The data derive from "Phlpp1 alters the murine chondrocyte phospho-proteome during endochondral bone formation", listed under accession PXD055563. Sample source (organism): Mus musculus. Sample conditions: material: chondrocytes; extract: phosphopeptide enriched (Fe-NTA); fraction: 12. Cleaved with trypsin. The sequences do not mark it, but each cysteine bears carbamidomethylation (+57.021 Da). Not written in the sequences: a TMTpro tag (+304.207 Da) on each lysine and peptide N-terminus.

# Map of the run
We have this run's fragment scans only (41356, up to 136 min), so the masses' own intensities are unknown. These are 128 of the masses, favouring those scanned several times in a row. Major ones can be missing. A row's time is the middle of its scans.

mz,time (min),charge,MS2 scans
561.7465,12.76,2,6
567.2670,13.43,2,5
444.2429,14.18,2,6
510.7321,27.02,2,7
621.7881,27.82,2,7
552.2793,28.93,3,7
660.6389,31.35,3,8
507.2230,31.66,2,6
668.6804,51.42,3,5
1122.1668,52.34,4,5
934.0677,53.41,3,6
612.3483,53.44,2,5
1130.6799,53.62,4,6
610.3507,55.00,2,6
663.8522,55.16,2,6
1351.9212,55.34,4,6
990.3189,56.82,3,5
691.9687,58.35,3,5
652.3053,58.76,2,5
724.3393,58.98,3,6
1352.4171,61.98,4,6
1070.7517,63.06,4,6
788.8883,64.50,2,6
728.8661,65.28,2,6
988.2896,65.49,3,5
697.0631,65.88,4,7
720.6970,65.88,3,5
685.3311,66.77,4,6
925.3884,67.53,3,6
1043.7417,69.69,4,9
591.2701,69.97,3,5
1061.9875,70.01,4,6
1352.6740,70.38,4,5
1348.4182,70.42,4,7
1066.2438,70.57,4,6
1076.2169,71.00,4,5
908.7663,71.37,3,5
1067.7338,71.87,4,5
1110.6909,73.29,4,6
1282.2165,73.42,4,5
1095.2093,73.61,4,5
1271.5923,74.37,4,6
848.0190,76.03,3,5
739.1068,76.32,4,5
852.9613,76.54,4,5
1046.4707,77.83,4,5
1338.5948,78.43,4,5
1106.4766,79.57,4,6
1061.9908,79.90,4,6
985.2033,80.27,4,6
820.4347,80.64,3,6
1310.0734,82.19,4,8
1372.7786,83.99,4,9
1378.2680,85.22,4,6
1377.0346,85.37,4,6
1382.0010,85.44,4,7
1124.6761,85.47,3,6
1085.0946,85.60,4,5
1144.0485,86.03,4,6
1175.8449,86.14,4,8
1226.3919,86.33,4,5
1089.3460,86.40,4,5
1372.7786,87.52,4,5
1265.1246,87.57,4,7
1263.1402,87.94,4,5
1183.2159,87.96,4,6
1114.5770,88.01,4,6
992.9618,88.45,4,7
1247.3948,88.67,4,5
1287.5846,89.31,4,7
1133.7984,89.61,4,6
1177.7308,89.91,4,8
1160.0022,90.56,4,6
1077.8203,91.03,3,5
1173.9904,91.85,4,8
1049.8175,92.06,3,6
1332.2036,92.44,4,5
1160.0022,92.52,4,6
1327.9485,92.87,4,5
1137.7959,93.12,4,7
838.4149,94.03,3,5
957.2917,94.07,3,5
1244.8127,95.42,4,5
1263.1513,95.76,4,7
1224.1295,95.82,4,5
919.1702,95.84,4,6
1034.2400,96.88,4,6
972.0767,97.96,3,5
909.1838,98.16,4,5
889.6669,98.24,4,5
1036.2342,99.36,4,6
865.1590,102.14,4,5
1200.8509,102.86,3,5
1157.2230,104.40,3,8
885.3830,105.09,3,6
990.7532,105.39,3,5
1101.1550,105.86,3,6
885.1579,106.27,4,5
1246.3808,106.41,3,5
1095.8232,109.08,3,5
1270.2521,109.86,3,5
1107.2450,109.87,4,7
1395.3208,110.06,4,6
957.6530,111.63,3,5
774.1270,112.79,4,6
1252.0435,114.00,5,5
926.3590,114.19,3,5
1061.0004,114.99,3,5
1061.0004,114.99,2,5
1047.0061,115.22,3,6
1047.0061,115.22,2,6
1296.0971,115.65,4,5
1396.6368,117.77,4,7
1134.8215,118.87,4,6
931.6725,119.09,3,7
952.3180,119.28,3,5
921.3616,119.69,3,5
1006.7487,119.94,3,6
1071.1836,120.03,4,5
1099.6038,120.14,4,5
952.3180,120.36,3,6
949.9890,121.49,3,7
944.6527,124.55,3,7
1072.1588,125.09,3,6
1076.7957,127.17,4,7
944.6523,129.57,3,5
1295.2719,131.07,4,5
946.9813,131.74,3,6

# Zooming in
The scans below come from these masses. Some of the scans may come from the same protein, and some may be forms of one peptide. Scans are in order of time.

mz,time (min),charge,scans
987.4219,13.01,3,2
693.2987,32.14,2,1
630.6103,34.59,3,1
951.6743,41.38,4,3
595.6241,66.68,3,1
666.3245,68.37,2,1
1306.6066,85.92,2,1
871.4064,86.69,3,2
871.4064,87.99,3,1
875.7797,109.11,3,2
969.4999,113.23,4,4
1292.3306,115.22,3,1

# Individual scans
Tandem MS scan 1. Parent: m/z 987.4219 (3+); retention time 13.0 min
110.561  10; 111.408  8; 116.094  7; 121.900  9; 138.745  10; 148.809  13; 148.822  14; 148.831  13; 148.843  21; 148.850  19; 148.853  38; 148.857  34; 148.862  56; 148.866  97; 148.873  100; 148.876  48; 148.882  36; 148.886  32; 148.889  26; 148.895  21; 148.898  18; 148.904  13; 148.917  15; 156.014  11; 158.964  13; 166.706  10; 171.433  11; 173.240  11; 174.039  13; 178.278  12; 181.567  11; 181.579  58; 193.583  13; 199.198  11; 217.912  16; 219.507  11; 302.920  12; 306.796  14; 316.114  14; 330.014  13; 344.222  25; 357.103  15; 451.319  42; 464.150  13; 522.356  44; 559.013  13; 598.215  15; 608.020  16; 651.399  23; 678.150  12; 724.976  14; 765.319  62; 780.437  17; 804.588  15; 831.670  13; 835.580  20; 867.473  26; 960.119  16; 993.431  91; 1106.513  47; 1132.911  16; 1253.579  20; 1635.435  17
Ions assigned: no assignments
Candidate peptides: unidentified

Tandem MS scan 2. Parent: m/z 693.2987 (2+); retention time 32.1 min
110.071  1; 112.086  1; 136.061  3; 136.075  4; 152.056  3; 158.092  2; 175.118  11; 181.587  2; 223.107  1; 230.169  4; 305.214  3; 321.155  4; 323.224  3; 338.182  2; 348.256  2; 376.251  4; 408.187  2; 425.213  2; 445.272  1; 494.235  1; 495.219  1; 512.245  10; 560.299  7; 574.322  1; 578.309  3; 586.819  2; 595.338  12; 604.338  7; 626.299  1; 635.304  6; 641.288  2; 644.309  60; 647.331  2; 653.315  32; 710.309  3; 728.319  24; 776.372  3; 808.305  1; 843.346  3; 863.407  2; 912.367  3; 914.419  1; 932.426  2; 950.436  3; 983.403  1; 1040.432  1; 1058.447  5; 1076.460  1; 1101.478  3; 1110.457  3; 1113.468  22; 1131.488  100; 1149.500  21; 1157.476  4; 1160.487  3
Ions assigned:
ion	m/z
imm R-17	112.086
imm Y	136.075
y1-17	158.092
y1	175.118
tag ion	305.214
y2-17	321.155
y2	338.182
a1	348.256
b1	376.251
y3-17	408.187
y3	425.213
b2-98	445.272
y4-18	494.235
y4-17	495.219
y4	512.245
b3-98	560.299
y5	641.288
precursor-98^2+	644.309
b4-98	647.331
y6-18	710.309
y6	728.319
b5-98	776.372
y7	843.346
b6-98	863.407
y8-98	912.367
b7-98	950.436
Candidate peptides: {"AS[+79.9663]DSESSYR": "confident"}

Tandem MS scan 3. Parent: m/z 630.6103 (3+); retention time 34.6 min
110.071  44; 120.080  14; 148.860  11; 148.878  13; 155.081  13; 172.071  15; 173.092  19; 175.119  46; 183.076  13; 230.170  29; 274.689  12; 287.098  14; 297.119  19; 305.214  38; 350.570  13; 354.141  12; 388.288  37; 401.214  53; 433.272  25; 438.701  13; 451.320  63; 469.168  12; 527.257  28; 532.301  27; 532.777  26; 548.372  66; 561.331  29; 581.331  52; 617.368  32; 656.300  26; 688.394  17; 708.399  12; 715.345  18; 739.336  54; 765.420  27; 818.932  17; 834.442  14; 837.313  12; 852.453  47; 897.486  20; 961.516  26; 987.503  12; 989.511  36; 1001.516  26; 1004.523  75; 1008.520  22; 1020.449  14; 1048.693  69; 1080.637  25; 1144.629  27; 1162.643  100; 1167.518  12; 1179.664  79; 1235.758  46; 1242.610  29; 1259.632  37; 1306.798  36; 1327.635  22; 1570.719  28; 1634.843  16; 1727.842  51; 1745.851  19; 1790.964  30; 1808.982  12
Ions assigned:
ion	m/z
imm H	110.071
imm F	120.080
y1	175.119
tag ion	305.214
y3	401.214
b1	433.272
y5-98	527.257
b2	561.331
y6-98	656.300
b3	708.399
b4	765.420
b5-18	834.442
y7-64	837.313
b5	852.453
a6	961.516
b6	989.511
Candidate peptides: {"QQFGSHM[+15.9949]EGS[+79.9663]PER": "confident"}

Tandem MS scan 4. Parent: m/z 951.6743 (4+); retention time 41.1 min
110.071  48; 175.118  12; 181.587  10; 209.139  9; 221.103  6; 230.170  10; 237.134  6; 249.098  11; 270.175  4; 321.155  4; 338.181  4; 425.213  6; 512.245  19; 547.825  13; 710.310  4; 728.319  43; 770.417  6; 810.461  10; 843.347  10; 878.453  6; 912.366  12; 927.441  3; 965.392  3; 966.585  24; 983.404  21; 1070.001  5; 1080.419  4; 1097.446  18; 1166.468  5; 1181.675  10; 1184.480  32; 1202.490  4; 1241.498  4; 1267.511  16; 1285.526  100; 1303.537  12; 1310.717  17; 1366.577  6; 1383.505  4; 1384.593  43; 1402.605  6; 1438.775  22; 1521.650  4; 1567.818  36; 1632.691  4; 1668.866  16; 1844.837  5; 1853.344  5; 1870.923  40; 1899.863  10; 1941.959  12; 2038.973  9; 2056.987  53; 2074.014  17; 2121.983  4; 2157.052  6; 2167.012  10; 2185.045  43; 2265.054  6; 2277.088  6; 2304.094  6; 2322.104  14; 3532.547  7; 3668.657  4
Against scan 2, the neutral mass is about 2418.09 Da heavier. Recurring here: scan 2's y1, y2, y3, y4, y6 and y7.
Ions assigned:
ion	m/z
imm H	110.071
y1	175.118
internal HV-28	209.139
internal HV	237.134
y2-17	321.155
y2	338.181
y3	425.213
y4	512.245
b4^2+	547.825
y6-18	710.310
y6	728.319
y7	843.347
b10^2+	878.453
y8-98	912.366
b3	966.585
y9-98	983.404
y10-98	1097.446
b5	1181.675
y11-98	1184.480
y12-98	1285.526
b6	1310.717
y12	1383.505
y13-98	1384.593
b7	1438.775
y14-98	1521.650
b8	1567.818
b9	1668.866
b11	1870.923
b12	1941.959
b13-18	2038.973
b13	2056.987
a14	2157.052
b14	2185.045
b15-18	2304.094
b15	2322.104
Candidate peptides: {"NKDQSEQETSDADQHVTSNAS[+79.9663]DSESSYR": "confident"}

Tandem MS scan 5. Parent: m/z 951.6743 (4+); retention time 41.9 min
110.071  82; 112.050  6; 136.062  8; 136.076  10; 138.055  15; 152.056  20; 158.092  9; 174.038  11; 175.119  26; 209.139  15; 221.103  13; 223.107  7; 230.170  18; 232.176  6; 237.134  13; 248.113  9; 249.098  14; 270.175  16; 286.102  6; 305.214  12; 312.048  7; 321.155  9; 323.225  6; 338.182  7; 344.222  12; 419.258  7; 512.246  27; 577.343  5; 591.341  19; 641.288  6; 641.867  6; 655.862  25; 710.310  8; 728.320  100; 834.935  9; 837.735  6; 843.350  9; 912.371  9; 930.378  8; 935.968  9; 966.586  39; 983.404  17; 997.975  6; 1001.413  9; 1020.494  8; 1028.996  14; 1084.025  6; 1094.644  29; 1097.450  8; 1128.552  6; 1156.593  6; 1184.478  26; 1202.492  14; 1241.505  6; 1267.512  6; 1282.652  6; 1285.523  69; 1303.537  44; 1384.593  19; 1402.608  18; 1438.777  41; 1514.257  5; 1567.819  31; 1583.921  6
Ions assigned:
ion	m/z
imm H	110.071
imm Y	136.076
y1-17	158.092
y1	175.119
internal HV-28	209.139
internal HV	237.134
y4-17^2+	248.113
tag ion	305.214
y2-17	321.155
y2	338.182
b1	419.258
y4	512.246
b5^2+	591.341
y5	641.288
b6^2+	655.862
y6-18	710.310
y6	728.320
b9^2+	834.935
y7	843.350
y8-18	912.371
y8	930.378
b11^2+	935.968
b3	966.586
y9-18	983.404
y9	1001.413
b13^2+	1028.996
b14-18^2+	1084.025
b4	1094.644
y10-18	1097.450
y11-18	1184.478
y11	1202.492
y12-98	1285.523
y13-98	1384.593
b7	1438.777
b8	1567.819
Candidate peptides: {"NKDQSEQETSDADQHVT[+79.9663]SNASDSESSYR": "unlikely", "NKDQSEQETSDADQHVTS[+79.9663]NASDSESSYR": "unlikely", "NKDQSEQETSDADQHVTSNAS[+79.9663]DSESSYR": "unlikely", "NKDQSEQETS[+79.9663]DADQHVTSNASDSESSYR": "unlikely"}
The peaks do not settle the modification site.

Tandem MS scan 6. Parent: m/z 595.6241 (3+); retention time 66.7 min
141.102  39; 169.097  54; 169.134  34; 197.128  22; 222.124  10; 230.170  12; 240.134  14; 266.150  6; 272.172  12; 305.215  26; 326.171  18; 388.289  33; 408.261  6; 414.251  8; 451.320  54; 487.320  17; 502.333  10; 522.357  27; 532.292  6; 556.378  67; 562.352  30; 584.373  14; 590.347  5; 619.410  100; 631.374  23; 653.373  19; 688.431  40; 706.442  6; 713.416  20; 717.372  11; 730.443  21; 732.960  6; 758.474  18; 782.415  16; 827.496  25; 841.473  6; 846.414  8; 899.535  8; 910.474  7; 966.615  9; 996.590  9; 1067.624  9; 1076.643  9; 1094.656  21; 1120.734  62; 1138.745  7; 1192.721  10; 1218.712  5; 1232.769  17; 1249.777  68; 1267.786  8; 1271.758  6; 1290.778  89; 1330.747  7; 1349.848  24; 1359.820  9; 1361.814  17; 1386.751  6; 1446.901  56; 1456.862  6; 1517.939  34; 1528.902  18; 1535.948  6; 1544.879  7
Ions assigned:
ion	m/z
y2	272.172
tag ion	305.215
b2-98	487.320
y4	532.292
b3-98	584.373
y6-64	653.373
b4-98	713.416
y6	717.372
y7-64	782.415
b5-98	841.473
y7	846.414
y8-64	910.474
Candidate peptides: {"LS[+79.9663]PEQEGQLM[+15.9949]PR": "probable"}

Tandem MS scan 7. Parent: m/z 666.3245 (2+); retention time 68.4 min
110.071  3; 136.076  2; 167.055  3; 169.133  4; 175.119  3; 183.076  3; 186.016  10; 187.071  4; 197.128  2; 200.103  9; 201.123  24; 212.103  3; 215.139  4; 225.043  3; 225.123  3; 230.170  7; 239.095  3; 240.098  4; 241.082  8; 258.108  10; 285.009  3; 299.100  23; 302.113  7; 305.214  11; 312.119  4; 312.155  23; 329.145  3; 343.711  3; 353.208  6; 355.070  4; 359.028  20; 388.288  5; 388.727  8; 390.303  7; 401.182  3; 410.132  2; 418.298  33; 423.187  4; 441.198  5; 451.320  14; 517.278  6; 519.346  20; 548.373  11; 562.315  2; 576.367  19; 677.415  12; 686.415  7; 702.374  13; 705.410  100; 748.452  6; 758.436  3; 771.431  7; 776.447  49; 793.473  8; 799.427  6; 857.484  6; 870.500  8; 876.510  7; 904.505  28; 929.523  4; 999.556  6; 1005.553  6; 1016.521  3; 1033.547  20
Ions assigned:
ion	m/z
y1	186.016
internal GE	187.071
internal AQ	200.103
y2-98	201.123
internal QE-18	240.098
internal QE	258.108
y2	299.100
tag ion	305.214
internal EAQ	329.145
a1	390.303
y3-18	410.132
b1	418.298
b2	519.346
a3	548.373
b3	576.367
a4	677.415
b4	705.410
a5	748.452
b5-18	758.436
b5	776.447
a6	876.510
b6	904.505
a7	1005.553
b7-17	1016.521
b7	1033.547
Candidate peptides: {"LTGEAQELS[+79.9663]": "confident"}

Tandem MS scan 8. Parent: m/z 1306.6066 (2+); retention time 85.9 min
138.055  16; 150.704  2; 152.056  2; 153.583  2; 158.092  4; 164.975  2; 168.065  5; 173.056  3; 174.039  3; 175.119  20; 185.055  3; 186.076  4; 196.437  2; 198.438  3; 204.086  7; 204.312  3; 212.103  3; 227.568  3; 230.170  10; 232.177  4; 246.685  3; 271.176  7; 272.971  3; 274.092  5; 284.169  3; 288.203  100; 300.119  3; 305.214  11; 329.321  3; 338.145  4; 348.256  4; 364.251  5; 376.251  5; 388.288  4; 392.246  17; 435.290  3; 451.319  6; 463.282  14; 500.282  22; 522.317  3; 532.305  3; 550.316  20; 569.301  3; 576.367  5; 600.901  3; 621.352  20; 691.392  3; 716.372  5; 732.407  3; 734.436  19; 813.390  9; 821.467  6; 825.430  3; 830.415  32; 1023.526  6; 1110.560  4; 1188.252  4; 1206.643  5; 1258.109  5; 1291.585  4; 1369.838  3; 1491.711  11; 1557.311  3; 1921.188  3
Ions assigned:
ion	m/z
y1-17	158.092
y1	175.119
y2-17	271.176
y2	288.203
tag ion	305.214
a1	364.251
b1	392.246
a2	435.290
b2	463.282
y4	500.282
a3	522.317
b3-18	532.305
b3	550.316
y5-98	569.301
b4	621.352
y6-98	716.372
b5	734.436
b6	821.467
y7-98	830.415
b8	1023.526
b9	1110.560
y12-98	1291.585
y14-98	1491.711
Candidate peptides: {"SASAISSDSISTSADNFS[+79.9663]PDLR": "confident"}

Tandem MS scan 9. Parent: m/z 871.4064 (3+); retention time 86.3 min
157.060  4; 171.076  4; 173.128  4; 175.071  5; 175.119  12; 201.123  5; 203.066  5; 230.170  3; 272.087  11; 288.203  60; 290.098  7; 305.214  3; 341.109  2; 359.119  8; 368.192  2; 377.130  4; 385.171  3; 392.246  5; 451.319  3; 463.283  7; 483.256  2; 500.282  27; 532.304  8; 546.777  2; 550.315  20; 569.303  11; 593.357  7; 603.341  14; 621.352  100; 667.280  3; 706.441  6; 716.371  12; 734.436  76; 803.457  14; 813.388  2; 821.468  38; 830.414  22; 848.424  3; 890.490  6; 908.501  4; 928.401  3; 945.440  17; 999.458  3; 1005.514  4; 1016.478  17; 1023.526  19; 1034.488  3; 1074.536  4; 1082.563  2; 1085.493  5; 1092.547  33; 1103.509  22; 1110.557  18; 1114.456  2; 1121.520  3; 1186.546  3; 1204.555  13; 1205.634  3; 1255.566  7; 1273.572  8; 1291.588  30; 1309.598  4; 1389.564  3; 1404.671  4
Same neutral mass as scan 8, at another charge and at about the same time. Shared peaks include scan 8's b4, b5, b6, b8, b9, y1, y2 and y4.
Ions assigned:
ion	m/z
internal SS-18	157.060
internal IS-28	173.128
internal SS	175.071
y1	175.119
internal IS	201.123
internal SD	203.066
internal SSD-18	272.087
y2	288.203
internal SSD	290.098
tag ion	305.214
internal SSDS	377.130
b1	392.246
b2	463.283
y4-17	483.256
y4	500.282
b3-18	532.304
b3	550.315
y5-98	569.303
a4	593.357
b4-18	603.341
b4	621.352
y5	667.280
a5	706.441
y6-98	716.371
b5	734.436
b6-18	803.457
b6	821.468
y7-98	830.414
b7-18	890.490
b7	908.501
y8-98	945.440
b8-18	1005.514
y9-98	1016.478
b8	1023.526
a9	1082.563
b9-18	1092.547
y10-98	1103.509
b9	1110.557
y9	1114.456
y11-98	1204.555
b10-18	1205.634
y12-98	1291.588
y12	1389.564
y13-98	1404.671
Candidate peptides: {"SASAISSDSISTSADNFS[+79.9663]PDLR": "confident"}

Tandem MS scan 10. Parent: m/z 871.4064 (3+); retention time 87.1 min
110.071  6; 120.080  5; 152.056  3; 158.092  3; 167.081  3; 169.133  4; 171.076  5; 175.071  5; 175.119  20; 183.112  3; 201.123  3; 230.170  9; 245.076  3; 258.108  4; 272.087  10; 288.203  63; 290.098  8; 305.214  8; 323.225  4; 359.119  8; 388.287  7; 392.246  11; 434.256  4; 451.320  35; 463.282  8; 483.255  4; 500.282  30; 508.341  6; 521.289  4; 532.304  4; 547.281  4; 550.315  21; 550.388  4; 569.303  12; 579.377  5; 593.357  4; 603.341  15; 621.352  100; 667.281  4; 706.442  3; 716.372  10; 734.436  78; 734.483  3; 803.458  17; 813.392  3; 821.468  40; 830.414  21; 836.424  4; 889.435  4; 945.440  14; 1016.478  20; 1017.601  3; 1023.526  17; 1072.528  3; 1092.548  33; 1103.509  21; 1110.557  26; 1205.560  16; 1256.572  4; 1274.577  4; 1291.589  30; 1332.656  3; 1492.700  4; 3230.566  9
The same precursor as scan 9. Recurring here: scan 9's b5, b6, b8, b9, y1, y2, y4 and y5.
Ions assigned:
ion	m/z
imm F	120.080
y1-17	158.092
internal SS	175.071
y1	175.119
internal IS-18	183.112
internal IS	201.123
internal SSD-18	272.087
y2	288.203
internal SSD	290.098
tag ion	305.214
b1	392.246
b2	463.282
y4-17	483.255
y4	500.282
b3-18	532.304
b3	550.315
y5-98	569.303
a4	593.357
b4-18	603.341
b4	621.352
y5	667.281
a5	706.442
y6-98	716.372
b5	734.436
b6-18	803.458
b6	821.468
y7-98	830.414
y8-98	945.440
y9-98	1016.478
b8	1023.526
b9-18	1092.548
y10-98	1103.509
b9	1110.557
y12-98	1291.589
Candidate peptides: {"SASAISSDSISTSADNFS[+79.9663]PDLR": "confident"}

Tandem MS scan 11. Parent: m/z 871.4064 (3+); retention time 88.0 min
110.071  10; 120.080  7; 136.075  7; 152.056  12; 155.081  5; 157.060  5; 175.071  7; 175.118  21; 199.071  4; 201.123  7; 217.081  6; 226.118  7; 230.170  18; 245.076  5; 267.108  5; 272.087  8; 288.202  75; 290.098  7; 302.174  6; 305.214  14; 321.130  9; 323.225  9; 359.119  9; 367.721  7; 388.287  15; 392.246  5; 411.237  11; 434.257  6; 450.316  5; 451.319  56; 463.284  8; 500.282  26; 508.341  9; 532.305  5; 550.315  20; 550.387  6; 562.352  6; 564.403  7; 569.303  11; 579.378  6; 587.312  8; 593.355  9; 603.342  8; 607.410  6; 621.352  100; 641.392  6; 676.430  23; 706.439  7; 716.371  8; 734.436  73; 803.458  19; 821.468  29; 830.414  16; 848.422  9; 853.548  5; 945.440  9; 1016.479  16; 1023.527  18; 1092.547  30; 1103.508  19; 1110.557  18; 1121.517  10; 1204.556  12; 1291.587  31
The same precursor as scan 9, but 2 min later. Recurring here: scan 9's b4, b5, b6, b8, b9, y1, y2 and y4.
Ions assigned:
ion	m/z
imm F	120.080
internal SS-18	157.060
internal SS	175.071
y1	175.118
internal IS	201.123
internal SSD-18	272.087
y2	288.202
internal SSD	290.098
tag ion	305.214
b1	392.246
b2	463.284
y4	500.282
b3-18	532.305
b3	550.315
y5-98	569.303
a4	593.355
b4-18	603.342
b4	621.352
a5	706.439
y6-98	716.371
b5	734.436
b6-18	803.458
b6	821.468
y7-98	830.414
y8-98	945.440
y9-98	1016.479
b8	1023.527
b9-18	1092.547
y10-98	1103.508
b9	1110.557
y11-98	1204.556
y12-98	1291.587
Candidate peptides: {"SASAISSDSISTSADNFS[+79.9663]PDLR": "confident"}

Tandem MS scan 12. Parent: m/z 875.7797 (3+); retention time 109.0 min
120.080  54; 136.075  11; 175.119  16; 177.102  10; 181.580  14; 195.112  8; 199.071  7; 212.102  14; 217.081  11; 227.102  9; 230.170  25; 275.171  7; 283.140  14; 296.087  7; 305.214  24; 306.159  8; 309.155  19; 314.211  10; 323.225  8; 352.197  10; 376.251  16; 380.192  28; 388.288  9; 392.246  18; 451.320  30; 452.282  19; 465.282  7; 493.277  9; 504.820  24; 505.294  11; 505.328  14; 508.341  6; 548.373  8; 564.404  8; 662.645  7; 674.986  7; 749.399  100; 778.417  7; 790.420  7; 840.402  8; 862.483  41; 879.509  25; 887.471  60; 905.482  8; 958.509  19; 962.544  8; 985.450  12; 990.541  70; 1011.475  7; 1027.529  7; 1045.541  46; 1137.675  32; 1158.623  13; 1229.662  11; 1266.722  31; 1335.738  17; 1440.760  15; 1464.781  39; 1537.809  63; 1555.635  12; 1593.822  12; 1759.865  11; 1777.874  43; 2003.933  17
Ions assigned:
ion	m/z
imm F	120.080
y1	175.119
internal PP	195.112
internal PN	212.102
internal PNA	283.140
tag ion	305.214
internal PPN	309.155
internal PPNA	380.192
b1	392.246
internal PPNAL	493.277
b2	505.328
b4	749.399
y7-98	790.420
b5	862.483
y8-98	887.471
y9-98	958.509
a6	962.544
y8	985.450
b6	990.541
y10-98	1045.541
y11-98	1158.623
y12-98	1229.662
y14-98	1440.760
y15-98	1537.809
Candidate peptides: {"SIEDLQPPNALSAPFTNS[+79.9663]LAR": "possible", "SIEDLQPPNALSAPFT[+79.9663]NSLAR": "possible"}
The peaks do not settle the modification site.

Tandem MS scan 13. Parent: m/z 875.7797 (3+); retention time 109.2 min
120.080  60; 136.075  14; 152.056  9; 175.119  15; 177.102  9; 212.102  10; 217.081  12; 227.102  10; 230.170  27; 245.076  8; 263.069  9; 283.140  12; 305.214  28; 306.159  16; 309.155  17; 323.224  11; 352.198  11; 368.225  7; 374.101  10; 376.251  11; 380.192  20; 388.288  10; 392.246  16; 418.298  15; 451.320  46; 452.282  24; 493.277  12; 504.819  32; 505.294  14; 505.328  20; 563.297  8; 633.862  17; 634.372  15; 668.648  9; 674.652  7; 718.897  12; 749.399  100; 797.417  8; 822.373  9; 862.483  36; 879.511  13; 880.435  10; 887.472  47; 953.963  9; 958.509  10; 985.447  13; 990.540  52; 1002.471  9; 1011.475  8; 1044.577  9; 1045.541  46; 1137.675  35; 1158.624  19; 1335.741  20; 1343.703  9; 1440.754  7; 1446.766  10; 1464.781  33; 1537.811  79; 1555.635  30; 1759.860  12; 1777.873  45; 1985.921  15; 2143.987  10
Ions assigned:
ion	m/z
imm F	120.080
y1	175.119
internal PN	212.102
internal ED-28	217.081
internal ED	245.076
internal PNA	283.140
tag ion	305.214
internal PPN	309.155
internal PPNA	380.192
b1	392.246
internal PPNAL	493.277
b2	505.328
b3	634.372
b4	749.399
b5	862.483
y8-98	887.472
y9-98	958.509
y8	985.447
b6	990.540
y10-98	1045.541
y11-98	1158.624
y13-98	1343.703
y14-98	1440.754
y15-98	1537.811
Candidate peptides: {"SIEDLQPPNALSAPFTNS[+79.9663]LAR": "possible", "SIEDLQPPNALSAPFT[+79.9663]NSLAR": "possible"}
The peaks do not settle the modification site.

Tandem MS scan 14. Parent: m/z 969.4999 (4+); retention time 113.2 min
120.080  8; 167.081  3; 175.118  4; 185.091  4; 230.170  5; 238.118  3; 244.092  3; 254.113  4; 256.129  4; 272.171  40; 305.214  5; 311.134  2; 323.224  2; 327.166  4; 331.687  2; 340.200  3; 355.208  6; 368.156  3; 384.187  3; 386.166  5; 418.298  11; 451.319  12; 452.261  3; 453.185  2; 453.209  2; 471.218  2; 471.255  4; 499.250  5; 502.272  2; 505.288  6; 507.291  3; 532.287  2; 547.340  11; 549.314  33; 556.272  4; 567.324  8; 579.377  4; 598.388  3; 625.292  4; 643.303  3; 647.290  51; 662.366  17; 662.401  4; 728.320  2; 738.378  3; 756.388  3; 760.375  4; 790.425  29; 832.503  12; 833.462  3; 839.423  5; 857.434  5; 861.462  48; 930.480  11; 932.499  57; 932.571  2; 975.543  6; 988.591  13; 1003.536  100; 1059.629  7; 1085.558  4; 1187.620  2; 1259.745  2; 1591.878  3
Ions assigned:
ion	m/z
internal PS-18	167.081
y1	175.118
internal PS	185.091
internal APS-18	238.118
internal DQ	244.092
internal APS	256.129
y2	272.171
tag ion	305.214
internal AAPS	327.166
y3-98	355.208
internal PSAAG	384.187
internal DQAA	386.166
b1	418.298
y4-98	452.261
y3	453.185
internal PSAAGS	471.218
internal PSSGGL	499.250
b2	547.340
y5-98	549.314
y5	647.290
b3	662.366
y6-98	662.401
y6	760.375
b4	790.425
y8-98	832.503
a5	833.462
b5	861.462
y8	930.480
b6	932.499
a7	975.543
y10-98	988.591
b7	1003.536
y11-98	1059.629
b9	1187.620
y13-98	1259.745
y17-98	1591.878
Candidate peptides: {"LEDQAAAPSSGGLGSLTPSAAGSTSSLAGVGLLPPT[+79.9663]PR": "confident"}

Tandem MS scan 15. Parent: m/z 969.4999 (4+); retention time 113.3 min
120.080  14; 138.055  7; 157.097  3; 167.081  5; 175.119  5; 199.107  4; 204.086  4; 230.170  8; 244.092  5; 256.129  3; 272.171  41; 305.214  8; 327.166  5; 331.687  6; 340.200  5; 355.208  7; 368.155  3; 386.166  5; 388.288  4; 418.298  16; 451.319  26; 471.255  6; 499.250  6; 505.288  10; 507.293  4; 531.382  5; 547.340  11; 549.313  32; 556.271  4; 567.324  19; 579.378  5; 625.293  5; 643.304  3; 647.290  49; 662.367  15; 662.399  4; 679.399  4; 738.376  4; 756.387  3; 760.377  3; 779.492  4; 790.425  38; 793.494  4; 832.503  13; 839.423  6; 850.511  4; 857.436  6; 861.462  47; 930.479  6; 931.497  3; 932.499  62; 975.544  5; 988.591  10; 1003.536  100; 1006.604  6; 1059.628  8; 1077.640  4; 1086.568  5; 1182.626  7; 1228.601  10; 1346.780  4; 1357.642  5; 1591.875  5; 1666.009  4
The same precursor as scan 14 and at about the same time. The peaks in common include scan 14's b5, b6, b7, y1, y2, y5, y6 and y8.
Ions assigned:
ion	m/z
internal GV	157.097
y1	175.119
internal TP	199.107
internal DQ	244.092
internal APS	256.129
y2	272.171
tag ion	305.214
internal AAPS	327.166
y3-98	355.208
internal DQAA	386.166
b1	418.298
internal PSSGGL	499.250
b2	547.340
y5-98	549.313
y5	647.290
b3	662.367
y6-98	662.399
y6	760.377
b4	790.425
y8-98	832.503
b5	861.462
y8	930.479
b6	932.499
a7	975.544
y10-98	988.591
b7	1003.536
y11-98	1059.628
y10	1086.568
y14-98	1346.780
y17-98	1591.875
Candidate peptides: {"LEDQAAAPSSGGLGSLTPSAAGSTSSLAGVGLLPPT[+79.9663]PR": "probable"}

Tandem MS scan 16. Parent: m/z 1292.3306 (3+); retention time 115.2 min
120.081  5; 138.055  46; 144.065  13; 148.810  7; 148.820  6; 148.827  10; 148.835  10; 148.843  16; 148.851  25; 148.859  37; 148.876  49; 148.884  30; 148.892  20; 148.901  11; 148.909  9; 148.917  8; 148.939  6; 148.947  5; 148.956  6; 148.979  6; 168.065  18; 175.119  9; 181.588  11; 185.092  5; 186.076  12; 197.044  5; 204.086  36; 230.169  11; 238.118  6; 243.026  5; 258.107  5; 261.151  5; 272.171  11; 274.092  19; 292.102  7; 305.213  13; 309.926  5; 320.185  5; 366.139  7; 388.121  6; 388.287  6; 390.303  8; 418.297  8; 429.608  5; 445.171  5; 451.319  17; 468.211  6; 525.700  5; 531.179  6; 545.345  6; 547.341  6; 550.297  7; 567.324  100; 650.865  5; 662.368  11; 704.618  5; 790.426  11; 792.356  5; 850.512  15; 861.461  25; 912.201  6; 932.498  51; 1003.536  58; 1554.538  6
Ions assigned:
ion	m/z
y1	175.119
y2	272.171
tag ion	305.213
a1	390.303
b1	418.297
b2	547.341
y5-17	550.297
y5	567.324
b3	662.368
b4	790.426
y8	850.512
b5	861.461
b6	932.498
b7	1003.536
Candidate peptides: {"LEDQAAAPSSGGLGSLTPSAAGSTSS[+79.9663]LAGVGLLPPTPR": "unlikely", "LEDQAAAPSSGGLGSLT[+79.9663]PSAAGSTSSLAGVGLLPPTPR": "unlikely", "LEDQAAAPSSGGLGSLTPSAAGSTS[+79.9663]SLAGVGLLPPTPR": "unlikely", "LEDQAAAPS[+79.9663]SGGLGSLTPSAAGSTSSLAGVGLLPPTPR": "unlikely"}
The peaks do not settle the modification site.

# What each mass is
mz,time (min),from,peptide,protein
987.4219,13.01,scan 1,unlabelled,-
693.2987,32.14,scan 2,AS[+79.9663]DSESSYR,Dlg1 (or a close relative)
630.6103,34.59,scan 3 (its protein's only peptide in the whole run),QQFGSHM[+15.9949]EGS[+79.9663]PER,Efcab7 (rests on one peptide)
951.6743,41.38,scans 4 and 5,NKDQSEQETSDADQHVTSNAS[+79.9663]DSESSYR,Dlg1 (or a close relative)
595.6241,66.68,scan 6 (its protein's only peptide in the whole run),LS[+79.9663]PEQEGQLM[+15.9949]PR,Ints1 (rests on one peptide)
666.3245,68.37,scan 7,LTGEAQELS[+79.9663],Ifngr1
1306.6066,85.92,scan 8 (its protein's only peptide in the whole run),SASAISSDSISTSADNFS[+79.9663]PDLR,Mtmr2 (rests on one peptide)
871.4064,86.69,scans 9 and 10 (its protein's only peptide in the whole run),SASAISSDSISTSADNFS[+79.9663]PDLR,Mtmr2 (rests on one peptide)
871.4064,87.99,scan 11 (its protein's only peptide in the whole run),SASAISSDSISTSADNFS[+79.9663]PDLR,Mtmr2 (rests on one peptide)
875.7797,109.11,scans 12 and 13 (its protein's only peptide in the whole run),SIEDLQPPNALSAPFTNS[+79.9663]LAR (site uncertain),Fmnl3 (rests on one peptide)
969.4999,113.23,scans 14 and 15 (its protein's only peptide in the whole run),LEDQAAAPSSGGLGSLTPSAAGSTSSLAGVGLLPPT[+79.9663]PR,Kank2 (rests on one peptide)
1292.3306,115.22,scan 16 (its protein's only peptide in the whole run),LEDQAAAPSSGGLGSLTPSAAGSTSS[+79.9663]LAGVGLLPPTPR (only a guess),"Kank2, if the peptide is right (rests on one peptide)"

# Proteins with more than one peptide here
- Scans 2, 4 and 5: 2 peptides of Isoform 2 of Disks large homolog 1 (Dlg1, Q811D0-2). These scans cover residues 656-683 of its 893 residues. Each could also come from a close relative.